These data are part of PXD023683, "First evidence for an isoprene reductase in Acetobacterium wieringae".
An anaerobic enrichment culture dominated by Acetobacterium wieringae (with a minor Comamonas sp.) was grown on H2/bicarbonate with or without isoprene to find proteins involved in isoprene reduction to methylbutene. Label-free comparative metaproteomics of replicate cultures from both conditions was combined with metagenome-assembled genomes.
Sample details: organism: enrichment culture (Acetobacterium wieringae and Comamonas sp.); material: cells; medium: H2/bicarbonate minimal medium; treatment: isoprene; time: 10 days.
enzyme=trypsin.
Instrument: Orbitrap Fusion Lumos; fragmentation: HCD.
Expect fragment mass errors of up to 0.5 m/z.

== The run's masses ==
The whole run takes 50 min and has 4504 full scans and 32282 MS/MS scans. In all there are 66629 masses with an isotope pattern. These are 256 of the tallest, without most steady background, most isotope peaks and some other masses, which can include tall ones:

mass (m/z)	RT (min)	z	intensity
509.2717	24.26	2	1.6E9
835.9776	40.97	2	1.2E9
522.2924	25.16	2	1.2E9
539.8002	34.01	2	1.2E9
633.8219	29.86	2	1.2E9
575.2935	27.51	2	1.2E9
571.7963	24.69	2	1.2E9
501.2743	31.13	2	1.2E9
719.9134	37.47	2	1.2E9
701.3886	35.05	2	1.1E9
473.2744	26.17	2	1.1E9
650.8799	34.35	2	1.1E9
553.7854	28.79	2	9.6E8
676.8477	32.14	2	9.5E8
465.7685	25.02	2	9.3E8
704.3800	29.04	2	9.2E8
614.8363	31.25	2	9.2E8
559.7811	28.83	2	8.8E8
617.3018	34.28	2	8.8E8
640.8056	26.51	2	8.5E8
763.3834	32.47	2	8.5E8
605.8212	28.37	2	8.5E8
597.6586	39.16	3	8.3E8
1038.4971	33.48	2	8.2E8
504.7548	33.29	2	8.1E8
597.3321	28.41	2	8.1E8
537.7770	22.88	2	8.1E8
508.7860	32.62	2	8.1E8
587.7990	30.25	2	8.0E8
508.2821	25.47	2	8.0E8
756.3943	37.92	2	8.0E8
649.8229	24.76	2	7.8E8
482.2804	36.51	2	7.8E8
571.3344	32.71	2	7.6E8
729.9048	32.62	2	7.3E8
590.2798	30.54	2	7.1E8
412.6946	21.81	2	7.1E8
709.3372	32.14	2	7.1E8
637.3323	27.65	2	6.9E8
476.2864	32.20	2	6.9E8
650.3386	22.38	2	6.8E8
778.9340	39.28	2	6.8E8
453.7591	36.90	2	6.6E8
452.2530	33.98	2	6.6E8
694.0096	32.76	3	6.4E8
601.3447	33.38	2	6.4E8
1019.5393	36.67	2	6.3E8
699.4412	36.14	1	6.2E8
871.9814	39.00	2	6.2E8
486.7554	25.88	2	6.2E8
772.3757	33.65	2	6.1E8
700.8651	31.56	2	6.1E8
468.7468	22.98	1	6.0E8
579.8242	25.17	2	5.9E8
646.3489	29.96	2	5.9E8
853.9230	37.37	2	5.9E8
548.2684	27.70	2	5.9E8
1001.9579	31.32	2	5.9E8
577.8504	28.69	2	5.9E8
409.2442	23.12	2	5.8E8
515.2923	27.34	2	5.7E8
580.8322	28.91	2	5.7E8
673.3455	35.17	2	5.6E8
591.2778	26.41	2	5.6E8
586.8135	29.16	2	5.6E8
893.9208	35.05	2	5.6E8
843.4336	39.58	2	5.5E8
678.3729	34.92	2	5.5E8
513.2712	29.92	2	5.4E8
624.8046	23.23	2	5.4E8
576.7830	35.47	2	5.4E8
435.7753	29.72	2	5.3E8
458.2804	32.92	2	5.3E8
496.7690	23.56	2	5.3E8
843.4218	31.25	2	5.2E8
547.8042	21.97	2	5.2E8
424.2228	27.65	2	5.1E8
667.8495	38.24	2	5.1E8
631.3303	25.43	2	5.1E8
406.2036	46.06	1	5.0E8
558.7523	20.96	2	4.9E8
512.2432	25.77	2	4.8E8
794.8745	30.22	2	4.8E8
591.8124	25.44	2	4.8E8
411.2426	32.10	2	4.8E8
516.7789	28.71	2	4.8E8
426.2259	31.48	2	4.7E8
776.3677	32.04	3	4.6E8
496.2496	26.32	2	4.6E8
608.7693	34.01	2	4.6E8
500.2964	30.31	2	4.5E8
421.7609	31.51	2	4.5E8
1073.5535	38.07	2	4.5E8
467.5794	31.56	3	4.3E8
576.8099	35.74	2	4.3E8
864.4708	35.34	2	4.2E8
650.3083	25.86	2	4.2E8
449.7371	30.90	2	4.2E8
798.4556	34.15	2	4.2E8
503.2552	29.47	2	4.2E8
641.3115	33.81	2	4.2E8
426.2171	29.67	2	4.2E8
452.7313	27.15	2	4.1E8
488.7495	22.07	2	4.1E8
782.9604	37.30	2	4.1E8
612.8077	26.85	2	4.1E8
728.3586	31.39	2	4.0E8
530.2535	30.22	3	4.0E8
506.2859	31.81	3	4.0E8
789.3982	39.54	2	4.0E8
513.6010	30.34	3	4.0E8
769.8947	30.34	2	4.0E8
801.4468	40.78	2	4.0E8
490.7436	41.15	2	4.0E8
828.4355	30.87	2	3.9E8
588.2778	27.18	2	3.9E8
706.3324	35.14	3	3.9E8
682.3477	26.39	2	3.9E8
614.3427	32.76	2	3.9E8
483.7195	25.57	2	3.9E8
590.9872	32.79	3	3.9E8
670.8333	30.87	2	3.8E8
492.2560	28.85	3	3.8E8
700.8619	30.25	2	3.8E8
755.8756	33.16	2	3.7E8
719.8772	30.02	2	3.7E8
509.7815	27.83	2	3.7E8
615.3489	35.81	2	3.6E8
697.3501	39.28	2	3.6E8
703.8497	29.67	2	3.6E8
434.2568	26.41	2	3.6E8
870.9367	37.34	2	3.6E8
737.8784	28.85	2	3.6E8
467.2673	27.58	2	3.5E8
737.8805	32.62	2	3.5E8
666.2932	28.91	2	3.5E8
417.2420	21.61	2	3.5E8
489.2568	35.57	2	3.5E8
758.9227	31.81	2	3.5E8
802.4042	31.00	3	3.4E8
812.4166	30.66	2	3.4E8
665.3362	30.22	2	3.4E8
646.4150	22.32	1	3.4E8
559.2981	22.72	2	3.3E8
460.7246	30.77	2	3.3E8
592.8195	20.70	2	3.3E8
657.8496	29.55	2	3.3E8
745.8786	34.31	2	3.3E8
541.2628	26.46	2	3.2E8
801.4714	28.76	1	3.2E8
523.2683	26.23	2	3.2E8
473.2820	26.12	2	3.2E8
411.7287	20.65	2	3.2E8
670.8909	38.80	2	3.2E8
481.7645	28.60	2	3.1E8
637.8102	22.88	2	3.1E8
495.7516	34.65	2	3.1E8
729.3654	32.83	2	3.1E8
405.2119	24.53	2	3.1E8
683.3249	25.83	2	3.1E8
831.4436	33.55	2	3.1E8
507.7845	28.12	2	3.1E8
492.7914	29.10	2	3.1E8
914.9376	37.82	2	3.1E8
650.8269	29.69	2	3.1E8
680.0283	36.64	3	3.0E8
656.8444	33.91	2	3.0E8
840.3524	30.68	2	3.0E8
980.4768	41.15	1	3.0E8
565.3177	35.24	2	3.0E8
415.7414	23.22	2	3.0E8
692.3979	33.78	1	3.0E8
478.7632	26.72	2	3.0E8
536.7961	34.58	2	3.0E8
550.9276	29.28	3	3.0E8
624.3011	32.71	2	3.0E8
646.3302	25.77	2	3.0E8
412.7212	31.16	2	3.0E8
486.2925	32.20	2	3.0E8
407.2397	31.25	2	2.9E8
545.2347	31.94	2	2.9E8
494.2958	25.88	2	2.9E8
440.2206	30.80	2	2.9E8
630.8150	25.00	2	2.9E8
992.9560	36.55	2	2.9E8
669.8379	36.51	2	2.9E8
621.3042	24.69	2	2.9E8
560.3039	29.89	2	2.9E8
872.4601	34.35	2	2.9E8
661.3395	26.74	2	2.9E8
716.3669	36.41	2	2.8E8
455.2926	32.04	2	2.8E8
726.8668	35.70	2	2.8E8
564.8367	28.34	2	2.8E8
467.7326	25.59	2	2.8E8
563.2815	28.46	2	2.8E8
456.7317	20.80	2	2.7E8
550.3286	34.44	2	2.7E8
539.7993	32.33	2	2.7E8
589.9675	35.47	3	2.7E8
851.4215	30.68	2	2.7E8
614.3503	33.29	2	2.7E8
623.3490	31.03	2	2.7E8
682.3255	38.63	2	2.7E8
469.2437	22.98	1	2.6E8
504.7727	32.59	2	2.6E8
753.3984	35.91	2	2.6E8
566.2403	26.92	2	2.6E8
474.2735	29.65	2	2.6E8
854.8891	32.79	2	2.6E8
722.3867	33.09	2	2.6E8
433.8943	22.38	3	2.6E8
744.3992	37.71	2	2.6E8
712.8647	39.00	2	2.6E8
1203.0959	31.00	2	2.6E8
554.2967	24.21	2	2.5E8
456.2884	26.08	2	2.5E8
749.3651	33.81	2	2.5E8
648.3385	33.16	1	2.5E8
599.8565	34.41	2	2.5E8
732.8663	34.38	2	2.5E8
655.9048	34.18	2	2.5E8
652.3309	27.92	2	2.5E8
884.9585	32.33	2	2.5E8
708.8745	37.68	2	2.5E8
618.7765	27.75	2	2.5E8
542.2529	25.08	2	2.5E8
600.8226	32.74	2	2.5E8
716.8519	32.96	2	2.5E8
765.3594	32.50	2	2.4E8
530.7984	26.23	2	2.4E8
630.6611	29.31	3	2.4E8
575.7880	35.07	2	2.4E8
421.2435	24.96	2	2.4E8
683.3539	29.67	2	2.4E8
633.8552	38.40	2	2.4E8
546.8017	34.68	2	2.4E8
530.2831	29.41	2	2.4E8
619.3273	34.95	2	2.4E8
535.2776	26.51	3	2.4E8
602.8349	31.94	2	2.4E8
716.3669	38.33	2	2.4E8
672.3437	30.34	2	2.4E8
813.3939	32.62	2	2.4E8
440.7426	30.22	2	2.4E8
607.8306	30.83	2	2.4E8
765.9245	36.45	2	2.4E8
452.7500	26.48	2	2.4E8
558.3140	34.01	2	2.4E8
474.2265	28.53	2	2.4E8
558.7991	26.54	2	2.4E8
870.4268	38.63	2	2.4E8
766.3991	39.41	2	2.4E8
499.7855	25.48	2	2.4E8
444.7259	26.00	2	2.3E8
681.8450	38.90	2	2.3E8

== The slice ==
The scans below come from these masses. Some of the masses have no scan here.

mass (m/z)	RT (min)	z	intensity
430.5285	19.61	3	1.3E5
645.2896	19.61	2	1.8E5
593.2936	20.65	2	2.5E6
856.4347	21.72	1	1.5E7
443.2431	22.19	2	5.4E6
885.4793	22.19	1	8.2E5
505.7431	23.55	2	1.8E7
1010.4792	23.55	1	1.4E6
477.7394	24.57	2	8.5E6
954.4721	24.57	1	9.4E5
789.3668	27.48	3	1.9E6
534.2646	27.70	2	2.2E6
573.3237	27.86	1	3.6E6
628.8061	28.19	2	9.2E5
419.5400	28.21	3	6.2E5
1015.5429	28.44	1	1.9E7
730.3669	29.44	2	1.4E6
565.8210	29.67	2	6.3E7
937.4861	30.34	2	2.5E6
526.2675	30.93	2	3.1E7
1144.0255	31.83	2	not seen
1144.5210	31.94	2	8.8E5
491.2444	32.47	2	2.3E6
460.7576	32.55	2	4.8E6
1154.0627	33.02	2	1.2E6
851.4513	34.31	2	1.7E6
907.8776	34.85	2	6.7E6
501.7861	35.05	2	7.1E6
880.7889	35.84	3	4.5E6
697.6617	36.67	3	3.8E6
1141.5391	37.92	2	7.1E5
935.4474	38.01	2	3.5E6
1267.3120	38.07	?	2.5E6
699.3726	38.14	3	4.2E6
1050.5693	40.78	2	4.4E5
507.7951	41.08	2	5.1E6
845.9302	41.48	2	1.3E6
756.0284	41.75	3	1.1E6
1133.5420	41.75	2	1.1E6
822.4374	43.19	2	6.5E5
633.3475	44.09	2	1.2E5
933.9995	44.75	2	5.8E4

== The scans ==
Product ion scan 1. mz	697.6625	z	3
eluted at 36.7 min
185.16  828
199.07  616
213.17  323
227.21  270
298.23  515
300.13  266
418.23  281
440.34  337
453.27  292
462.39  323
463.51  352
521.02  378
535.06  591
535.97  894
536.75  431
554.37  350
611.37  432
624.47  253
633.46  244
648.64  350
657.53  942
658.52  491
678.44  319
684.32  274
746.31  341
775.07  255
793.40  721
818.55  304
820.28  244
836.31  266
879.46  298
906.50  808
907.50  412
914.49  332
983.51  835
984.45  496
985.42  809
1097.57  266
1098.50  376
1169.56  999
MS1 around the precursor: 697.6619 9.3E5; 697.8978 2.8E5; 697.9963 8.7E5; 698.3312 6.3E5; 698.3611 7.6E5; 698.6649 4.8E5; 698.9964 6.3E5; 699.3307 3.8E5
Marked peaks: no ion series assigned
Proposed sequence: unknown

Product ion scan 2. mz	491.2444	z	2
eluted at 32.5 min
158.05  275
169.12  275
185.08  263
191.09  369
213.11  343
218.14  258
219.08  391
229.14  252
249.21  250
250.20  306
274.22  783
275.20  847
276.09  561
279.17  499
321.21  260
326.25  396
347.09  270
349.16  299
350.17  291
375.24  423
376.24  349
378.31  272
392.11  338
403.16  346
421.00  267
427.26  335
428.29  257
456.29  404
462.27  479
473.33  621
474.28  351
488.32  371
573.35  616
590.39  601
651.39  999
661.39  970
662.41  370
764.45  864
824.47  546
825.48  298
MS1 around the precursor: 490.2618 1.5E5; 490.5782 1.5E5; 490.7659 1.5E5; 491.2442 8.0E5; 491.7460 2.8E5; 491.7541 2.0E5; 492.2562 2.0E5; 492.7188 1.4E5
Marked peaks: 218.14 is y2, 349.16 is y3, 462.27 is y4, 590.39 is y5, 661.39 is y6, 824.47 is y7, 158.05 is b1, 321.21 is b2, 392.11 is b3, 764.45 is b6, 662.41 is y6 isotope, 825.48 is y7 isotope
Proposed sequence: [+43.0058]-NYAQIMAK (prob. 85%)

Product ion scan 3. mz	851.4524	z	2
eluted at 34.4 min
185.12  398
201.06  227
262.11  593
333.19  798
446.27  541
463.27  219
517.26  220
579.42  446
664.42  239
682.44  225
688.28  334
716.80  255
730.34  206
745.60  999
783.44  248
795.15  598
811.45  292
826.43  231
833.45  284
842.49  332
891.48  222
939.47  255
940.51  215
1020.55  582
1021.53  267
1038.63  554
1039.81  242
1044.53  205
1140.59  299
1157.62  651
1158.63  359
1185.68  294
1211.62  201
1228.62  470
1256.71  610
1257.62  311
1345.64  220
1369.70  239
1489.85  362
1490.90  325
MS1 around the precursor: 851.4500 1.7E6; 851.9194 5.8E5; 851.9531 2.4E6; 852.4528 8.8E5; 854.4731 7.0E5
Marked peaks: 262.11 is y2, 333.19 is y3, 446.27 is y4, 517.26 is y5, 891.48 is y8, 1020.55 is y9, 1157.62 is y10, 579.42 is y10++, 1228.62 is y11, 688.28 is y12++, 716.80 is y13++, 1489.85 is y14, 745.60 is y14++, 795.15 is y15++, 682.44 is b7, 811.45 is b8, 939.47 is b9, 1038.63 is b10, 1185.68 is b11, 1256.71 is b12, 1369.70 is b13, 1140.59 is y10-NH3, 1211.62 is y11-NH3, 185.12 is a2, 783.44 is a8, 664.42 is y6 or b7-H2O, 842.49 is precursor-H2O++, 1039.81 is b10 isotope, 1158.63 is y10 isotope, 1257.62 is b12 isotope, 1490.90 is y14 isotope
Proposed sequence: IVGGFAHEQVFALADK (prob. 99%)

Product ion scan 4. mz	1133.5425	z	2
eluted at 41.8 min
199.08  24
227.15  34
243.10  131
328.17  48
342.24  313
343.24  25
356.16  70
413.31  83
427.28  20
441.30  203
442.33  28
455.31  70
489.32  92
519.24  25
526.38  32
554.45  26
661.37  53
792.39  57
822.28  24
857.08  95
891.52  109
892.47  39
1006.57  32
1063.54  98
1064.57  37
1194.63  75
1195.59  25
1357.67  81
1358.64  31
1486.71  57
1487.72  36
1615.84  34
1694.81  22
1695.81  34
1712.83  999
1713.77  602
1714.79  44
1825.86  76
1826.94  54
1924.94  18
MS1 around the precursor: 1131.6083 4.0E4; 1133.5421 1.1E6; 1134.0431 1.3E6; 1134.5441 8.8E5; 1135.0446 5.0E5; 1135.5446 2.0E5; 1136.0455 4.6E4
Marked peaks: 489.32 is y4, 661.37 is y6, 792.39 is y7, 1006.57 is y9, 1063.54 is y10, 1194.63 is y11, 1357.67 is y12, 1486.71 is y13, 1615.84 is y14, 1712.83 is y15, 857.08 is y15++, 1825.86 is y16, 1924.94 is y17, 243.10 is b2, 342.24 is b3, 441.30 is b4, 554.45 is b5, 1694.81 is y15-H2O, 1695.81 is y15-NH3, 413.31 is a4, 526.38 is a5, 891.52 is y8 or b8-H2O, 442.33 is b4 isotope, 1064.57 is y10 isotope, 1195.59 is y11 isotope, 1358.64 is y12 isotope, 1487.72 is y13 isotope, 1713.77 is y15 isotope, 1826.94 is y16 isotope
Proposed sequence: LEVVIPEEYMGDVMGDINSR (prob. 99%)

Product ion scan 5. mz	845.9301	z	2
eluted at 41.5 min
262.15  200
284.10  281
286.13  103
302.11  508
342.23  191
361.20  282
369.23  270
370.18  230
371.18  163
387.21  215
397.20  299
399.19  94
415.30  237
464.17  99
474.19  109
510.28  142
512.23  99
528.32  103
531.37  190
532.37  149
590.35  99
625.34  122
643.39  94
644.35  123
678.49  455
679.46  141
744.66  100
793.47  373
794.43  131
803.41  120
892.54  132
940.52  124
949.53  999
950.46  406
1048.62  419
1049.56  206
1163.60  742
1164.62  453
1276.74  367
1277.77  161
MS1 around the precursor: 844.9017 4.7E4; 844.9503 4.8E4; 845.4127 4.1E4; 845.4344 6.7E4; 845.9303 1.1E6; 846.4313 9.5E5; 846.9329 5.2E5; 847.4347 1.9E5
Marked peaks: 262.15 is y2, 361.20 is y3, 474.19 is y4, 531.37 is y5, 678.49 is y6, 793.47 is y7, 892.54 is y8, 949.53 is y9, 1048.62 is y10, 1163.60 is y11, 1276.74 is y12, 302.11 is b3, 415.30 is b4, 528.32 is b5, 643.39 is b6, 284.10 is b3-H2O, 397.20 is b4-H2O, 510.28 is b5-H2O, 625.34 is b6-H2O, 387.21 is a4, 679.46 is y6 isotope, 794.43 is y7 isotope, 950.46 is y9 isotope, 1049.56 is y10 isotope, 1164.62 is y11 isotope, 1277.77 is y12 isotope
Proposed sequence: EGDLLDVGVDFGIVDK (prob. 99%)

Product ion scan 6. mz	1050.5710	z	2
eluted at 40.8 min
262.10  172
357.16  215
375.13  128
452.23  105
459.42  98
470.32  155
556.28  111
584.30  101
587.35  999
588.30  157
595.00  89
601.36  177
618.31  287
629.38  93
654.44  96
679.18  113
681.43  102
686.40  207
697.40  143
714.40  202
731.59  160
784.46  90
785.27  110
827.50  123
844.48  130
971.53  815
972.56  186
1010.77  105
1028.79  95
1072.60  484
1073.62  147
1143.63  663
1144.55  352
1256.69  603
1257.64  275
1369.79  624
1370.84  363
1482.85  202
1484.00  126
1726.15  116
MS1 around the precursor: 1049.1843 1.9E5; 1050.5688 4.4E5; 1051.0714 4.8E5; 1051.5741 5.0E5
Marked peaks: 587.35 is y5, 971.53 is y9, 1072.60 is y10, 1143.63 is y11, 1256.69 is y12, 1369.79 is y13, 1482.85 is y14, 1726.15 is y16, 262.10 is b2, 375.13 is b3, 618.31 is b5, 844.48 is b7, 357.16 is b3-H2O, 601.36 is b5-NH3, 714.40 is b6-NH3, 827.50 is b7-NH3, 588.30 is y5 isotope, 972.56 is y9 isotope, 1073.62 is y10 isotope, 1144.55 is y11 isotope, 1257.64 is y12 isotope, 1370.84 is y13 isotope, 1484.00 is y14 isotope
Proposed sequence: FNINEIIIATPTADPTTLR (prob. 99%)

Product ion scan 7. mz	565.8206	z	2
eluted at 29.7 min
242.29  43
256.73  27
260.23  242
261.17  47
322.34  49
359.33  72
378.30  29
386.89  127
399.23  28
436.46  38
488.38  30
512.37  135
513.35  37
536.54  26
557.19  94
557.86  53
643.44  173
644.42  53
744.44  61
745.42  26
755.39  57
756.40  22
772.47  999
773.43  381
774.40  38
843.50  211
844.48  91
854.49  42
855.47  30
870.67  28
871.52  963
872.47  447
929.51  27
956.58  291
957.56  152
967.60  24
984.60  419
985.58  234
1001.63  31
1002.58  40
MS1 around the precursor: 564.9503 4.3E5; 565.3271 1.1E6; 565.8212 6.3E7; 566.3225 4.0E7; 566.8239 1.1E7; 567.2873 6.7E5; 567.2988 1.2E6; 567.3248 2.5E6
Marked peaks: 260.23 is y2, 359.33 is y3, 488.38 is y4, 399.23 is b3, 512.37 is b4, 643.44 is b5, 772.47 is b6, 386.89 is b6++, 871.52 is b7, 984.60 is b8, 242.29 is y2-H2O, 755.39 is b6-NH3, 854.49 is b7-NH3, 967.60 is b8-NH3, 744.44 is a6, 843.50 is a7, 956.58 is y8-H2O or a8, 557.19 is precursor-H2O++, 513.35 is b4 isotope, 644.42 is b5 isotope, 756.40 is b6-NH3 isotope, 773.43 is b6 isotope, 855.47 is b7-NH3 isotope, 872.47 is b7 isotope, 985.58 is b8 isotope
Proposed sequence: RQNLMEVIK (prob. 99%)

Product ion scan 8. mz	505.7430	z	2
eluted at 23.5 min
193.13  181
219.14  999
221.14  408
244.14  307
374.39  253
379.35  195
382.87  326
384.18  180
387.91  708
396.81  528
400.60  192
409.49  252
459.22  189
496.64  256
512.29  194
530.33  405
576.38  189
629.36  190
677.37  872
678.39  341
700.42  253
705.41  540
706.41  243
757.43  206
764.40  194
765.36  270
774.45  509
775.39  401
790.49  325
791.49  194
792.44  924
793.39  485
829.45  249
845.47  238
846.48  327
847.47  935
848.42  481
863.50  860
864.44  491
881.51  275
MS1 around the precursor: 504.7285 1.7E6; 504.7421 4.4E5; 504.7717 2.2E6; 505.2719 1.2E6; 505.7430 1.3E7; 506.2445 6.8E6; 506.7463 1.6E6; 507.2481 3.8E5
Marked peaks: 219.14 is y2, 677.37 is y6, 790.49 is y7, 847.47 is y8, 221.14 is b2, 576.38 is b5, 705.41 is b6, 792.44 is b7, 396.81 is b7++, 863.50 is b8, 829.45 is y8-H2O, 774.45 is b7-H2O, 845.47 is b8-H2O, 193.13 is a2, 764.40 is a7, 496.64 is precursor-H2O++, 678.39 is y6 isotope, 706.41 is b6 isotope, 791.49 is y7 isotope, 793.39 is b7 isotope, 848.42 is y8 isotope, 864.44 is b8 isotope
Proposed sequence: YGIKNESAE (prob. 99%)

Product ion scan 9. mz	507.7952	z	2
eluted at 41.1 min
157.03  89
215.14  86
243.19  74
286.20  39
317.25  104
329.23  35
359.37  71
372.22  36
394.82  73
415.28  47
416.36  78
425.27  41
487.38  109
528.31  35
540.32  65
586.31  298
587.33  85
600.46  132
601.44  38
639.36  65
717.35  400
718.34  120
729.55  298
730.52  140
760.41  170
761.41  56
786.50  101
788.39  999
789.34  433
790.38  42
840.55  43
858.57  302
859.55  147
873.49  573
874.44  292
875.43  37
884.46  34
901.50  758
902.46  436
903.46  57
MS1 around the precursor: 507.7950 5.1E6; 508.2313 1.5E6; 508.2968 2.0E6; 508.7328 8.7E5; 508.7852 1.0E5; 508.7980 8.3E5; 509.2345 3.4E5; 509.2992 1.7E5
Marked peaks: 317.25 is y3, 416.36 is y4, 487.38 is y5, 600.46 is y6, 729.55 is y7, 858.57 is y8, 157.03 is b1, 286.20 is b2, 415.28 is b3, 528.31 is b4, 243.19 is y2-NH3, 601.44 is y6 isotope, 730.52 is y7 isotope, 859.55 is y8 isotope
Proposed sequence: [+43.0058]-LEELAVGIK (prob. 40%)

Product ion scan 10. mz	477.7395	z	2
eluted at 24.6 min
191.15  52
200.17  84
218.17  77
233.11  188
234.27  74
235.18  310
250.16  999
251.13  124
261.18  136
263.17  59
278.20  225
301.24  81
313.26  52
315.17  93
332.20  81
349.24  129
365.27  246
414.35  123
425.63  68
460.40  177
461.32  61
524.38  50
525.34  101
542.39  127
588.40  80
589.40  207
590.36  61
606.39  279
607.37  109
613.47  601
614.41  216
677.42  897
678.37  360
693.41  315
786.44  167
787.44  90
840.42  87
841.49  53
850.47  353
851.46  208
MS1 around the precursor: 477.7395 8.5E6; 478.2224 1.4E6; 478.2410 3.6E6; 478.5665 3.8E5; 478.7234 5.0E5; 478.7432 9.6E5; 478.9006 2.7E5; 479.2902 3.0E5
Marked peaks: 218.17 is y2, 365.27 is y3, 606.39 is y5, 677.42 is y6, 840.42 is y7, 278.20 is b2, 349.24 is b3, 590.36 is b5, 200.17 is y2-H2O, 588.40 is y5-H2O, 589.40 is y5-NH3, 261.18 is b2-NH3, 332.20 is b3-NH3, 250.16 is a2, 607.37 is y5 isotope, 678.37 is y6 isotope, 841.49 is y7 isotope
Proposed sequence: NYAQIM[+15.9949]AK (prob. 99%)

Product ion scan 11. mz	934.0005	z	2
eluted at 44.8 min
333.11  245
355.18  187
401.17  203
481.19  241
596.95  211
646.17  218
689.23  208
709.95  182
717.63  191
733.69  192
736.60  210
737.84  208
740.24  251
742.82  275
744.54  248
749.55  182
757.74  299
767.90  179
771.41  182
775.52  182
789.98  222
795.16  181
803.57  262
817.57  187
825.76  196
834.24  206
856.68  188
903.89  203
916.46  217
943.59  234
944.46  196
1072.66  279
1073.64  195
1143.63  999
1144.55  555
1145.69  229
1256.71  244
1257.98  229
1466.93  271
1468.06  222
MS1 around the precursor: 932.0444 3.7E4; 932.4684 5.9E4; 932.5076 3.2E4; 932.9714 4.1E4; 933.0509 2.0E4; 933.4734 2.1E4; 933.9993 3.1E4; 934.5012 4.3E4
Marked peaks: 856.68 is y8, 943.59 is y9, 1072.66 is y10, 1143.63 is y11, 1256.71 is y12, 1466.93 is y14, 401.17 is b4, 481.19 is b5-NH3, 1073.64 is y10 isotope, 1144.55 is y11 isotope, 1468.06 is y14 isotope
Proposed sequence: NGDNPLLAESIALAAELR (prob. 90%)

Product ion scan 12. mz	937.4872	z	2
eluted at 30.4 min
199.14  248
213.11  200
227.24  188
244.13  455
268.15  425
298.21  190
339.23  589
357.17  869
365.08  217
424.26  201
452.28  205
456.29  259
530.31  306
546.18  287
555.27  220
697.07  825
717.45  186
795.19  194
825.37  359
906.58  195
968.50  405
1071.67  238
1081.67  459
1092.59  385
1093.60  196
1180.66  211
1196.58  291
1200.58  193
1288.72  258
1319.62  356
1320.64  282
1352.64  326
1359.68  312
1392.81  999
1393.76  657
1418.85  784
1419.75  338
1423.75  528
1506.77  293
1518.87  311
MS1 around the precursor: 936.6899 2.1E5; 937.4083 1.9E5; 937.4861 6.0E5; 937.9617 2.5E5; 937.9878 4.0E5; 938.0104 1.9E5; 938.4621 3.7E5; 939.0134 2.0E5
Marked peaks: 906.58 is y8, 1092.59 is y10, 1319.62 is y12, 1418.85 is y13, 244.13 is b2, 357.17 is b3, 456.29 is b4, 555.27 is b5, 968.50 is b9, 227.24 is b2-NH3, 339.23 is b3-H2O, 1093.60 is y10 isotope, 1320.64 is y12 isotope, 1419.75 is y13 isotope
Proposed sequence: NELVVVQGESHTALYSK (prob. 90%)

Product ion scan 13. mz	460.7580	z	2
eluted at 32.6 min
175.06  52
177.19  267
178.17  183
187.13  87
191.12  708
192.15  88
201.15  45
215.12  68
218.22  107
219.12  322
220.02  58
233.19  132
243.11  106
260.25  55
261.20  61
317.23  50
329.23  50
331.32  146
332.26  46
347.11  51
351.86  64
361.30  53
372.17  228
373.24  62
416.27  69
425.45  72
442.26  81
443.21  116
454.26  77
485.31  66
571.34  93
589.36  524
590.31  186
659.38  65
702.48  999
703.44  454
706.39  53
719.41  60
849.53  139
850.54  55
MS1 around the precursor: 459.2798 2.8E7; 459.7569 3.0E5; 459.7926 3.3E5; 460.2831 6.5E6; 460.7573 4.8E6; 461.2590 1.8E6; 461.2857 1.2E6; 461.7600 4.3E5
Marked peaks: 218.22 is y2, 331.32 is y3, 589.36 is y5, 702.48 is y6, 351.86 is y6++, 849.53 is y7, 425.45 is y7++, 219.12 is b2, 332.26 is b3, 442.26 is y4-H2O, 571.34 is y5-H2O, 191.12 is a2, 443.21 is b4-H2O or y4-NH3, 850.54 is y7 isotope
Proposed sequence: AFIEELAK (prob. 99%)

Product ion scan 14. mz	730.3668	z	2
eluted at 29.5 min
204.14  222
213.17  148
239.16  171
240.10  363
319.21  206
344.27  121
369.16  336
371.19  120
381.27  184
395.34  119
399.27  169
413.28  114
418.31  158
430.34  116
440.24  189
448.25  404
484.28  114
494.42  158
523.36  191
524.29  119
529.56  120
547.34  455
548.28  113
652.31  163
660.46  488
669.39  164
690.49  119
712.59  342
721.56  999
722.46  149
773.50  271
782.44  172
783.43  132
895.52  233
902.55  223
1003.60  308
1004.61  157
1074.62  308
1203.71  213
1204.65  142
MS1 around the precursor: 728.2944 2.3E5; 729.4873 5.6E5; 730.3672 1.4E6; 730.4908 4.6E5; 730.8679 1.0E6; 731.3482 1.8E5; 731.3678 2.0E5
Marked peaks: 204.14 is y2, 319.21 is y3, 448.25 is y4, 547.34 is y5, 660.46 is y6, 773.50 is y7, 902.55 is y8, 1003.60 is y9, 1074.62 is y10, 1203.71 is y11, 430.34 is y4-H2O, 239.16 is b2-H2O, 240.10 is b2-NH3, 369.16 is b3-NH3, 440.24 is b4-NH3, 669.39 is b6-H2O, 782.44 is b7-H2O, 895.52 is b8-H2O, 721.56 is precursor-H2O++, 548.28 is y5 isotope, 1004.61 is y9 isotope, 1204.65 is y11 isotope
Proposed sequence: QQEATEIIVEDGK (prob. 99%)

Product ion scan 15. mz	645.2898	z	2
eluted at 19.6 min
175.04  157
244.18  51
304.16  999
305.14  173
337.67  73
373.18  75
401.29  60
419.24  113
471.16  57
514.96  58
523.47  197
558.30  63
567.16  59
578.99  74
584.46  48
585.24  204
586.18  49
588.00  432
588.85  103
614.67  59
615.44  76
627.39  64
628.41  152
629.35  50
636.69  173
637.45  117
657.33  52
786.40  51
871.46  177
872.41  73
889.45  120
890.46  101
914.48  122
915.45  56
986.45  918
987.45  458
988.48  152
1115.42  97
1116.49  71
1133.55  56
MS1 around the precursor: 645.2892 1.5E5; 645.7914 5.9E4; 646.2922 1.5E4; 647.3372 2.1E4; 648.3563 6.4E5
Marked peaks: 175.04 is y1, 304.16 is y2, 419.24 is y3, 337.67 is y5++, 523.47 is y8++, 588.00 is y9++, 871.46 is b7, 986.45 is b8, 1115.42 is b9, 401.29 is y3-H2O, 558.30 is y4-NH3, 657.33 is y5-NH3, 786.40 is y6-NH3, 914.48 is y7-NH3, 872.41 is b7 isotope, 915.45 is y7-NH3 isotope, 987.45 is b8 isotope, 1116.49 is b9 isotope
Proposed sequence: DENQEVRN[+0.9840]ER (prob. 99%)

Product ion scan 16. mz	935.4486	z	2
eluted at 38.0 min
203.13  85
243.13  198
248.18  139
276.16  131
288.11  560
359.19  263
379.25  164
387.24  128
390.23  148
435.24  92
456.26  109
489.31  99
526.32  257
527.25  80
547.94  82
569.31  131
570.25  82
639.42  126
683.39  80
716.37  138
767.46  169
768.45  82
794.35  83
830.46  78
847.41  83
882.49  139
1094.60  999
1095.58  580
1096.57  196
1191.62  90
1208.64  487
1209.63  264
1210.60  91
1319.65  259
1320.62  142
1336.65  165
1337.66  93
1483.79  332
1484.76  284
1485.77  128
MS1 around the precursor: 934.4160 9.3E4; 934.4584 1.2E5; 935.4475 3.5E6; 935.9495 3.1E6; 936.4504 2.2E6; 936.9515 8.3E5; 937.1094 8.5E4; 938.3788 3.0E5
Marked peaks: 248.18 is y2, 379.25 is y3, 526.32 is y4, 639.42 is y5, 767.46 is y6, 882.49 is y7, 1094.60 is y9, 547.94 is y9++, 1208.64 is y10, 1336.65 is y11, 1483.79 is y12, 288.11 is b3, 387.24 is b4, 1191.62 is y10-NH3, 1319.65 is y11-NH3, 359.19 is a4, 527.25 is y4 isotope, 768.45 is y6 isotope, 1095.58 is y9 isotope, 1209.63 is y10 isotope, 1320.62 is y11-NH3 isotope, 1337.66 is y11 isotope, 1484.76 is y12 isotope
Proposed sequence: VGMVFQNPDDQLFMTK (prob. 99%)

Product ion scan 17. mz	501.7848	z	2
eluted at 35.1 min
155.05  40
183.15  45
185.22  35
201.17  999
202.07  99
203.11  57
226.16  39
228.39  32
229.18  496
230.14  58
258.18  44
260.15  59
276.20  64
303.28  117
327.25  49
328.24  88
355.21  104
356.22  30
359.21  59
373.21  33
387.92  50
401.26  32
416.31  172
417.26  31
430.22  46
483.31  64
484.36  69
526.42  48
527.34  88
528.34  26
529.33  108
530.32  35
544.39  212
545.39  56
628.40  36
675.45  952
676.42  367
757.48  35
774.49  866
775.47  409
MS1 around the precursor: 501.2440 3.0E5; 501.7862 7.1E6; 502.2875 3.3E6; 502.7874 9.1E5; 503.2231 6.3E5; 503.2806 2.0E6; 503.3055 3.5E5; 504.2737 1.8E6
Marked peaks: 303.28 is y3, 416.31 is y4, 544.39 is y5, 675.45 is y6, 774.49 is y7, 387.92 is y7++, 229.18 is b2, 328.24 is b3, 526.42 is y5-H2O, 527.34 is y5-NH3, 201.17 is a2, 417.26 is y4 isotope, 528.34 is y5-NH3 isotope, 545.39 is y5 isotope, 676.42 is y6 isotope, 775.47 is y7 isotope
Proposed sequence: DLVMQLGVK (prob. 98%)

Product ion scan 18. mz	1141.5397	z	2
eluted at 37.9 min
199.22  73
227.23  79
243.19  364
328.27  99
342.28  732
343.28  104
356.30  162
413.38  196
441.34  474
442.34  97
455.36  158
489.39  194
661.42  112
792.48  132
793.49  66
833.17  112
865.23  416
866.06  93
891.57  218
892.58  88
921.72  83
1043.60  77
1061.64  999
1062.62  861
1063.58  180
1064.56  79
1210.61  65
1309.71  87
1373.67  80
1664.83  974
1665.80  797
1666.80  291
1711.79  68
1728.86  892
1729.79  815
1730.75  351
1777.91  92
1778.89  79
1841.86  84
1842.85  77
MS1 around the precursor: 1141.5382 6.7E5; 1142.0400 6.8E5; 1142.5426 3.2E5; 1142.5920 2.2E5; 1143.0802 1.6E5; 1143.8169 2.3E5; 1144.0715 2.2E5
Against scan 4, the neutral mass is about 15.99 Da heavier. Shared peaks include that scan's b2, b3, b4, y4, y6, y7 and y10. Moved by the same mass, divided by the ion's charge: scan 4's y11 to 1210.61, y12 to 1373.67, y15 to 1728.86, y15++ to 865.23, y16 to 1841.86.
Marked peaks: 489.39 is y4, 661.42 is y6, 792.48 is y7, 1063.58 is y10, 1210.61 is y11, 1373.67 is y12, 1728.86 is y15, 865.23 is y15++, 1841.86 is y16, 921.72 is y16++, 243.19 is b2, 342.28 is b3, 441.34 is b4, 1711.79 is y15-NH3, 413.38 is a4, 891.57 is y8 or b8-H2O, 442.34 is b4 isotope, 793.49 is y7 isotope, 1064.56 is y10 isotope, 1729.79 is y15 isotope, 1842.85 is y16 isotope
Proposed sequence: LEVVIPEEYM[+15.9949]GDVMGDINSR (prob. 99%)

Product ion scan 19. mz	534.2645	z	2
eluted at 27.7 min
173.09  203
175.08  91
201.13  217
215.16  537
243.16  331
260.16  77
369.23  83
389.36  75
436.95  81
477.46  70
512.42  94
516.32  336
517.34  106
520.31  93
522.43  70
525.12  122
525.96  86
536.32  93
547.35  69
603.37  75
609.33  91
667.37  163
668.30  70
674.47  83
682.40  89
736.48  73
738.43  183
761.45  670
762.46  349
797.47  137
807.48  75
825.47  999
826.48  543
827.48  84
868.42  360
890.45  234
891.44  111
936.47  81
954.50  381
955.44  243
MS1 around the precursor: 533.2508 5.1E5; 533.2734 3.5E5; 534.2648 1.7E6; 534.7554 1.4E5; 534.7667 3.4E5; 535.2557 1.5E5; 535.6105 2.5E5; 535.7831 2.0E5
Marked peaks: 175.08 is y1, 389.36 is y3, 520.31 is y4, 667.37 is y5, 738.43 is y6, 825.47 is y7, 954.50 is y8, 243.16 is b2, 807.48 is y7-H2O, 936.47 is y8-H2O, 215.16 is a2, 525.12 is precursor-H2O++, 668.30 is y5 isotope, 826.48 is y7 isotope, 955.44 is y8 isotope
Proposed sequence: IESAM[+15.9949]MTIR (prob. 50%); alternatively IESAMM[+15.9949]TIR (prob. 50%)
Positional isomers that this scan does not fully resolve.

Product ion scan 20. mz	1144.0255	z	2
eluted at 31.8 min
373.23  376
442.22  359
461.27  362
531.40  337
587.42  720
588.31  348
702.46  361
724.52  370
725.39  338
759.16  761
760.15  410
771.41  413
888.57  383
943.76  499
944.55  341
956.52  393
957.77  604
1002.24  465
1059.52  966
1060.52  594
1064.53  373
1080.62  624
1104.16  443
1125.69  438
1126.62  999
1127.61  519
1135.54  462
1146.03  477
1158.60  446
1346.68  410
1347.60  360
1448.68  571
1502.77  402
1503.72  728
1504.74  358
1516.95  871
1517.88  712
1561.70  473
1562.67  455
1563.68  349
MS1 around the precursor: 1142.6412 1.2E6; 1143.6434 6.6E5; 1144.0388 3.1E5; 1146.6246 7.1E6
Marked peaks: 725.39 is y6, 888.57 is y7, 1059.52 is y9, 1158.60 is y10, 1346.68 is y12, 724.52 is y13++, 1561.70 is y14, 442.22 is b4, 1060.52 is y9 isotope, 1347.60 is y12 isotope, 1562.67 is y14 isotope
Proposed sequence: ELAQGNLNTGMVGNYNGDYTR (prob. 90%)

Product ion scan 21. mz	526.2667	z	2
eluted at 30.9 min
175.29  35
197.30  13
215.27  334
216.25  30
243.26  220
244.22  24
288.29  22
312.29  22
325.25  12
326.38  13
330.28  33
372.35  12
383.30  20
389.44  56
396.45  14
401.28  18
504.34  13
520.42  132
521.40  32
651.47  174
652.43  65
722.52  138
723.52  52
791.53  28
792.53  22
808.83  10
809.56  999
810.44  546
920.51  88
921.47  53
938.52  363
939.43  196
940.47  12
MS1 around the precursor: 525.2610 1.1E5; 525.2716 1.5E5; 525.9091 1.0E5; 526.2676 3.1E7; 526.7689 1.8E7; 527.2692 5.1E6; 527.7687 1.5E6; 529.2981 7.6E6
Marked peaks: 175.29 is y1, 288.29 is y2, 389.44 is y3, 520.42 is y4, 651.47 is y5, 722.52 is y6, 809.56 is y7, 938.52 is y8, 243.26 is b2, 330.28 is b3, 401.28 is b4, 372.35 is y3-NH3, 791.53 is y7-H2O, 920.51 is y8-H2O, 312.29 is b3-H2O, 383.30 is b4-H2O, 215.27 is a2, 521.40 is y4 isotope, 652.43 is y5 isotope, 723.52 is y6 isotope, 810.44 is y7 isotope, 939.43 is y8 isotope
Proposed sequence: IESAMMTIR (prob. 99%)

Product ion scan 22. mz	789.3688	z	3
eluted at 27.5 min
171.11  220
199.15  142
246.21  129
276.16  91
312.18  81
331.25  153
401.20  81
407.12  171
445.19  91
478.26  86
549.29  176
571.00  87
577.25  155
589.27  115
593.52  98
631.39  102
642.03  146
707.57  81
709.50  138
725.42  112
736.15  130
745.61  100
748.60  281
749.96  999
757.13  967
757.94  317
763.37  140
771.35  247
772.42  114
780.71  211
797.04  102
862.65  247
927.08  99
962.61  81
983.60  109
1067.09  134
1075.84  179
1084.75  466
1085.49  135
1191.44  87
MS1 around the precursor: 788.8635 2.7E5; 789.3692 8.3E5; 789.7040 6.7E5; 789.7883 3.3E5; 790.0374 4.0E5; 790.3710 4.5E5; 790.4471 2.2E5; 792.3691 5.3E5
Marked peaks: 276.16 is y2, 407.12 is y3, 478.26 is y4, 549.29 is y5, 763.37 is y7, 962.61 is y9, 1191.44 is y11, 797.04 is y15++, 862.65 is y16++, 983.60 is y18++, 1084.75 is y20++, 199.15 is b2, 401.20 is b4, 171.11 is a2
Proposed sequence: VVDSNQMTGDKTQAQVDAAMEK (prob. 99%)

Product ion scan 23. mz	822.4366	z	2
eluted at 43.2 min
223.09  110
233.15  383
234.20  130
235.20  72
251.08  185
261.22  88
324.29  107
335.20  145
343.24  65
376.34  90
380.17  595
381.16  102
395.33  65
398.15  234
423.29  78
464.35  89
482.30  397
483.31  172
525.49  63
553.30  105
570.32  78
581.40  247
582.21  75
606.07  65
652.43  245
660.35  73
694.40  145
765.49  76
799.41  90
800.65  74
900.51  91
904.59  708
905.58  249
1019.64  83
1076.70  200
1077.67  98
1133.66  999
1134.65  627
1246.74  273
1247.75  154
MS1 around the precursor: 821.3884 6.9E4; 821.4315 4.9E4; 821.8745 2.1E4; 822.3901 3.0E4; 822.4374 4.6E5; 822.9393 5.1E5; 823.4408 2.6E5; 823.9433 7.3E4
Marked peaks: 234.20 is y2, 335.20 is y3, 482.30 is y4, 581.40 is y5, 694.40 is y6, 904.59 is y8, 1019.64 is y9, 1076.70 is y10, 1133.66 is y11, 1246.74 is y12, 251.08 is b2, 398.15 is b3, 464.35 is y4-H2O, 395.33 is y7-H2O++, 233.15 is b2-H2O, 380.17 is b3-H2O, 223.09 is a2, 381.16 is b3-H2O isotope, 582.21 is y5 isotope, 905.58 is y8 isotope, 1077.67 is y10 isotope, 1134.65 is y11 isotope, 1247.75 is y12 isotope
Proposed sequence: YSFIGGDPLLVFTSK (prob. 99%)

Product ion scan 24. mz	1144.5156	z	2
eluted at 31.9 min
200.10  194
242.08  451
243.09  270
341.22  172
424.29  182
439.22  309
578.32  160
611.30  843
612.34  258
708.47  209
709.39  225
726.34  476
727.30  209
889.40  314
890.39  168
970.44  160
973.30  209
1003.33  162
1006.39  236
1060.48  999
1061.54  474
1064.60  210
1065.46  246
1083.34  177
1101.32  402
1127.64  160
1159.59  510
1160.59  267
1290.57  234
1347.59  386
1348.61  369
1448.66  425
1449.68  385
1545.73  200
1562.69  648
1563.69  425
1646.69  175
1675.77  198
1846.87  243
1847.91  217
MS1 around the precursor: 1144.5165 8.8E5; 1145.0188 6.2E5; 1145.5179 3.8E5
Marked peaks: 439.22 is y3, 611.30 is y5, 726.34 is y6, 889.40 is y7, 1003.33 is y8, 1060.48 is y9, 1159.59 is y10, 1290.57 is y11, 1347.59 is y12, 1448.66 is y13, 1562.69 is y14, 1675.77 is y15, 1846.87 is y17, 424.29 is b4-H2O, 708.47 is b7-H2O, 709.39 is b7-NH3, 1545.73 is b15-NH3, 970.44 is a10, 612.34 is y5 isotope, 727.30 is y6 isotope, 890.39 is y7 isotope, 1061.54 is y9 isotope, 1160.59 is y10 isotope, 1348.61 is y12 isotope, 1449.68 is y13 isotope, 1563.69 is y14 isotope, 1847.91 is y17 isotope
Proposed sequence: ELAQGNLNTGMVGNYN[+0.9840]GDYTR (prob. 95%)

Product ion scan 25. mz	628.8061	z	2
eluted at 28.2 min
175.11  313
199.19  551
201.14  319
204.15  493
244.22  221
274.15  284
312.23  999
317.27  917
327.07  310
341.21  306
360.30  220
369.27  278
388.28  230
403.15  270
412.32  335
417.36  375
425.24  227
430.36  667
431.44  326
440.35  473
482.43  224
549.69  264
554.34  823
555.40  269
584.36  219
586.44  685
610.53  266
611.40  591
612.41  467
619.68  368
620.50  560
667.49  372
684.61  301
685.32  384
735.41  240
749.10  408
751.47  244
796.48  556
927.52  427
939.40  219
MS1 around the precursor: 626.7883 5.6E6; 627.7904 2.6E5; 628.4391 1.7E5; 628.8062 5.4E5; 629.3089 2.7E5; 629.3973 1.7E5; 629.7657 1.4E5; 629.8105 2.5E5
Marked peaks: 175.11 is y1, 417.36 is y3, 554.34 is y4, 667.49 is y5, 796.48 is y6, 927.52 is y7, 549.69 is y9++, 312.23 is b4-H2O, 685.32 is b7-H2O, 619.68 is precursor-H2O++, 555.40 is y4 isotope
Proposed sequence: GTGNMELHLER (prob. 98%)

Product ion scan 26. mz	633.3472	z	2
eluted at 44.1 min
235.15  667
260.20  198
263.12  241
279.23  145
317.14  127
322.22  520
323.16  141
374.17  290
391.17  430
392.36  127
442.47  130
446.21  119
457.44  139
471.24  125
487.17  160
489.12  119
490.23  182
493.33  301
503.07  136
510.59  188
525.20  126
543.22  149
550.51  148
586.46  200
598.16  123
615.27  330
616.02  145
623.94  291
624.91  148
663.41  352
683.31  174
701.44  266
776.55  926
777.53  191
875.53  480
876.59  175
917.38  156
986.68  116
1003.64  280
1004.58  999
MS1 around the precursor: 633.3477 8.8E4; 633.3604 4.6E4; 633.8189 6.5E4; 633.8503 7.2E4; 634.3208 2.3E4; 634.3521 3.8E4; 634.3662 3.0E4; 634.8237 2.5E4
Marked peaks: 322.22 is y2, 663.41 is y5, 776.55 is y6, 875.53 is y7, 1003.64 is y8, 263.12 is b2, 391.17 is b3, 490.23 is b4, 493.33 is y8-H2O++, 374.17 is b3-NH3, 235.15 is a2, 392.36 is b3 isotope, 777.53 is y6 isotope, 876.59 is y7 isotope
Proposed sequence: DFQVILLDFR (prob. 99%)

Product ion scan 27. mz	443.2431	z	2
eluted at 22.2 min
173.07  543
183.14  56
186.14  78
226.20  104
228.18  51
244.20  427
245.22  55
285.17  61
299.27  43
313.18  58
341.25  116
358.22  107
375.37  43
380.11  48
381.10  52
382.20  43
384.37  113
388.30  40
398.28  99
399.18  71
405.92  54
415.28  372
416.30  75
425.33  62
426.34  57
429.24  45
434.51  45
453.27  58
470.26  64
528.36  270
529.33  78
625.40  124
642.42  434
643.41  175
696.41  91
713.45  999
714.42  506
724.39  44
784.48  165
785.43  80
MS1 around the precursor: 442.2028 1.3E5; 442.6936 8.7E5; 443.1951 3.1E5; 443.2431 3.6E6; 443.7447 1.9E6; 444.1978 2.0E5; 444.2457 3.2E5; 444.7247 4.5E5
Marked peaks: 415.28 is y4, 642.42 is y6, 713.45 is y7, 784.48 is y8, 173.07 is b2, 398.28 is y4-NH3, 696.41 is y7-NH3, 453.27 is b5-H2O, 226.20 is b3-H2O or y2-H2O, 244.20 is y2 or b3, 341.25 is y3-NH3 or b4-NH3, 358.22 is y3 or b4, 528.36 is y5 or b6, 625.40 is y6-NH3 or b7-NH3, 416.30 is y4 isotope, 643.41 is y6 isotope, 714.42 is y7 isotope, 785.43 is y8 isotope
Proposed sequence: TAANLGNPK (prob. 99%)

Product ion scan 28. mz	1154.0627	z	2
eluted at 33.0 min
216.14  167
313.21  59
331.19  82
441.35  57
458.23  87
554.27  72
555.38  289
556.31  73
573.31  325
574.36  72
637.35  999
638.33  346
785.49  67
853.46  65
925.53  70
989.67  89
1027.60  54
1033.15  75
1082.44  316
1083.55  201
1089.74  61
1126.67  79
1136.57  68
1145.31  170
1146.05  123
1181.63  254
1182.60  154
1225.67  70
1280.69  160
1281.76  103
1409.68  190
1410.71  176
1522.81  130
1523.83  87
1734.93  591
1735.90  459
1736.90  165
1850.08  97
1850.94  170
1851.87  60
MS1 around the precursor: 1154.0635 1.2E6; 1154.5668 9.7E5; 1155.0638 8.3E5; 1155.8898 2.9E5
Marked peaks: 637.35 is y5, 853.46 is y7, 1082.44 is y10, 1181.63 is y11, 1280.69 is y12, 1409.68 is y13, 1522.81 is y14, 1734.93 is y16, 1850.08 is y17, 925.53 is y17++, 989.67 is y18++, 1033.15 is y19++, 1089.74 is y20++, 458.23 is b4, 573.31 is b5, 785.49 is b7, 1027.60 is b9, 1126.67 is b10, 1225.67 is b11, 313.21 is b3-NH3, 441.35 is b4-NH3, 555.38 is b5-H2O, 1145.31 is precursor-H2O++, 574.36 is b5 isotope, 638.33 is y5 isotope, 1083.55 is y10 isotope, 1182.60 is y11 isotope, 1281.76 is y12 isotope, 1410.71 is y13 isotope, 1523.83 is y14 isotope, 1735.90 is y16 isotope
Proposed sequence: EISKDPDIEVVGTATDPYMAR (prob. 99%)

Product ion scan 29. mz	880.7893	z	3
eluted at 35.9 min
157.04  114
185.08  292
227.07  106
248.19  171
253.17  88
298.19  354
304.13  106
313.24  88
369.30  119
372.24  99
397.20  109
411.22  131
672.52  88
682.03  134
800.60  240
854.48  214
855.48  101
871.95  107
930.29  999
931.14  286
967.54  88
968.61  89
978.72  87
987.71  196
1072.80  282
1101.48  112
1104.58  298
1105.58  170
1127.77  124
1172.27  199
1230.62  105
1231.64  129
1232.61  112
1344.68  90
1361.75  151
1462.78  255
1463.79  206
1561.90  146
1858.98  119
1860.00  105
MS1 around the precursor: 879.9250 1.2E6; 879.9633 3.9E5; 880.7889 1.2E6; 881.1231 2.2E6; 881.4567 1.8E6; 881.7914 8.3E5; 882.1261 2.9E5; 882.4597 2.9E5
Marked peaks: 248.19 is y2, 411.22 is y3, 854.48 is y7, 967.54 is y8, 1104.58 is y9, 1361.75 is y11, 1462.78 is y12, 1561.90 is y13, 1858.98 is y16, 930.29 is y16++, 987.71 is y17++, 1072.80 is y19++, 1172.27 is y21++, 185.08 is b2, 298.19 is b3, 369.30 is b4, 1344.68 is y11-NH3, 978.72 is y17-H2O++, 1127.77 is y20-H2O++, 855.48 is y7 isotope, 1105.58 is y9 isotope, 1463.79 is y12 isotope, 1860.00 is y16 isotope
Proposed sequence: ALIAQGIDPEAVTEQHISDQLYTK (prob. 99%)

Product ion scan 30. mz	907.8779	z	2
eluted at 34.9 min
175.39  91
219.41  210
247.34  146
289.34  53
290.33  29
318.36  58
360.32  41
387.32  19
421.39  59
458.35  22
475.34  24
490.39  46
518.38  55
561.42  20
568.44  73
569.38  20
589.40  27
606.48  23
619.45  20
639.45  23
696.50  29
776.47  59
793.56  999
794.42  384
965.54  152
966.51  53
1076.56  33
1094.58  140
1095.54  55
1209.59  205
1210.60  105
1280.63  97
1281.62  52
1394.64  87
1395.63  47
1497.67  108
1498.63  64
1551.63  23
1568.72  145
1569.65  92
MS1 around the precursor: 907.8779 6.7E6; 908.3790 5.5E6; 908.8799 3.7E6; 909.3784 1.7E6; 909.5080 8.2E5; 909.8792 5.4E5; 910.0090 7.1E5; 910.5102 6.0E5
Marked peaks: 175.39 is y1, 568.44 is y4, 639.45 is y5, 696.50 is y6, 793.56 is y7, 965.54 is y9, 1094.58 is y10, 1209.59 is y11, 1280.63 is y12, 1497.67 is y14, 1568.72 is y15, 247.34 is b2, 318.36 is b3, 606.48 is b6, 776.47 is y7-NH3, 1076.56 is y10-H2O, 1551.63 is y15-NH3, 518.38 is b5-NH3, 589.40 is b6-NH3, 219.41 is a2, 1394.64 is y13 or b14, 569.38 is y4 isotope, 794.42 is y7 isotope, 966.51 is y9 isotope, 1095.54 is y10 isotope, 1210.60 is y11 isotope, 1281.62 is y12 isotope, 1498.63 is y14 isotope, 1569.65 is y15 isotope
Proposed sequence: FVACNADEGDPGAFMDR (prob. 99%)

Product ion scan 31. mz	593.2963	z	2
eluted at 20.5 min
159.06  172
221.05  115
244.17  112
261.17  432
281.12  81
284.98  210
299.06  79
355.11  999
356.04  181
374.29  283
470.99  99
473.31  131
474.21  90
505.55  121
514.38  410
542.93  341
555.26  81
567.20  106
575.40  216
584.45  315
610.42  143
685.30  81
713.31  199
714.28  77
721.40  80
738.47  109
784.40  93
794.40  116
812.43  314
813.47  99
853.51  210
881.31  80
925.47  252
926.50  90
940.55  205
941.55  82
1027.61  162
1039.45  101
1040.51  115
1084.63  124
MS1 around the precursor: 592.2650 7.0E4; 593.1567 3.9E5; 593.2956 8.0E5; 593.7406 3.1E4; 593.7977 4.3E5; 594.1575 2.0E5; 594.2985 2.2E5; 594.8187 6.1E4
Marked peaks: 261.17 is y2, 374.29 is y3, 473.31 is y4, 610.42 is y5, 738.47 is y6, 853.51 is y7, 940.55 is y8, 470.99 is y8++, 1027.61 is y9, 514.38 is y9++, 1084.63 is y10, 542.93 is y10++, 159.06 is b2, 713.31 is b7, 812.43 is b8, 925.47 is b9, 1039.45 is b10, 244.17 is y2-NH3, 721.40 is y6-NH3, 794.40 is b8-H2O, 685.30 is a7, 784.40 is a8, 584.45 is precursor-H2O++, 714.28 is b7 isotope, 813.47 is b8 isotope, 926.50 is b9 isotope, 941.55 is y8 isotope
Proposed sequence: TGSSDQHVINK (prob. 99%)

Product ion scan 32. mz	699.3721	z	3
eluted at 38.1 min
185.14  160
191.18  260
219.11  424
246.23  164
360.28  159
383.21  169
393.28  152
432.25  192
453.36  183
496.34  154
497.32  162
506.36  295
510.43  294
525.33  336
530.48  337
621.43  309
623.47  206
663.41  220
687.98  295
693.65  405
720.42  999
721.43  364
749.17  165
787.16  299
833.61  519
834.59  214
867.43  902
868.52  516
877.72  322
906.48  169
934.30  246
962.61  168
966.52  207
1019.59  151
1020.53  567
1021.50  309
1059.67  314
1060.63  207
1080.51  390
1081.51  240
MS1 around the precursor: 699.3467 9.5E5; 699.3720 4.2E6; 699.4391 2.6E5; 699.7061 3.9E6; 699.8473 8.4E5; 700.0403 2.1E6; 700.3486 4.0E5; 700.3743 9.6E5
Marked peaks: 246.23 is y2, 393.28 is y3, 506.36 is y4, 621.43 is y5, 720.42 is y6, 833.61 is y7, 962.61 is y8, 1059.67 is y9, 530.48 is y9++, 749.17 is y13++, 877.72 is y16++, 934.30 is y17++, 383.21 is b4-NH3, 496.34 is b5-NH3, 906.48 is b9-NH3, 453.36 is b9-H2O++, 1019.59 is b10-H2O, 510.43 is b10-H2O++, 787.16 is b15-H2O++, 966.52 is b18-H2O++, 623.47 is b12-H2O++ or y17+++, 693.65 is precursor-H2O+++, 721.43 is y6 isotope, 834.59 is y7 isotope, 1060.63 is y9 isotope
Proposed sequence: QTIGISHADNPELVDLFVK (prob. 99%)

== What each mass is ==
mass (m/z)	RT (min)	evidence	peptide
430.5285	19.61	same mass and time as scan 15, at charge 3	DENQEVRN[+0.9840]ER
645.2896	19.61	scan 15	DENQEVRN[+0.9840]ER
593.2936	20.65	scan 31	TGSSDQHVINK
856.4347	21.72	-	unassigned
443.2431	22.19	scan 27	TAANLGNPK
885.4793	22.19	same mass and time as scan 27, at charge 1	TAANLGNPK
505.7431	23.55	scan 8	YGIKNESAE
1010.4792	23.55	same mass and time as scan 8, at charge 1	YGIKNESAE
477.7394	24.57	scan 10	NYAQIM[+15.9949]AK
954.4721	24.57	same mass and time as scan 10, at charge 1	NYAQIM[+15.9949]AK
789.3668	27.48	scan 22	VVDSNQMTGDKTQAQVDAAMEK
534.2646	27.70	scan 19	IESAM[+15.9949]MTIR (site uncertain)
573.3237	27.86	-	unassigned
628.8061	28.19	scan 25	GTGNMELHLER
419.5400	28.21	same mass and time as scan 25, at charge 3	GTGNMELHLER
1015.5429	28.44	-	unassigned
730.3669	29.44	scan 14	QQEATEIIVEDGK
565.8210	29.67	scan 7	RQNLMEVIK
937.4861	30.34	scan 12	NELVVVQGESHTALYSK
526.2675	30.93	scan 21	IESAMMTIR
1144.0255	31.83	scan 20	ELAQGNLNTGMVGNYNGDYTR
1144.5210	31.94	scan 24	ELAQGNLNTGMVGNYN[+0.9840]GDYTR
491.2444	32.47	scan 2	[+43.0058]-NYAQIMAK
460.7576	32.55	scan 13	AFIEELAK
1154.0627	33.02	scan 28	EISKDPDIEVVGTATDPYMAR
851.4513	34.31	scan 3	IVGGFAHEQVFALADK
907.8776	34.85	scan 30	FVACNADEGDPGAFMDR
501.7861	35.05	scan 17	DLVMQLGVK
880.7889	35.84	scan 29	ALIAQGIDPEAVTEQHISDQLYTK
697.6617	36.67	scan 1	unassigned
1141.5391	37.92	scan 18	LEVVIPEEYM[+15.9949]GDVMGDINSR
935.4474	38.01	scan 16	VGMVFQNPDDQLFMTK
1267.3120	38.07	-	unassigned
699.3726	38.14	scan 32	QTIGISHADNPELVDLFVK
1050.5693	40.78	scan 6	FNINEIIIATPTADPTTLR
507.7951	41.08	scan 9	[+43.0058]-LEELAVGIK (only a guess)
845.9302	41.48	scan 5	EGDLLDVGVDFGIVDK
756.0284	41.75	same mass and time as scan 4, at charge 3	LEVVIPEEYMGDVMGDINSR
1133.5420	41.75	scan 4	LEVVIPEEYMGDVMGDINSR
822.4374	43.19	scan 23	YSFIGGDPLLVFTSK
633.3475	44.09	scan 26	DFQVILLDFR
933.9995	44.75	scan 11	NGDNPLLAESIALAAELR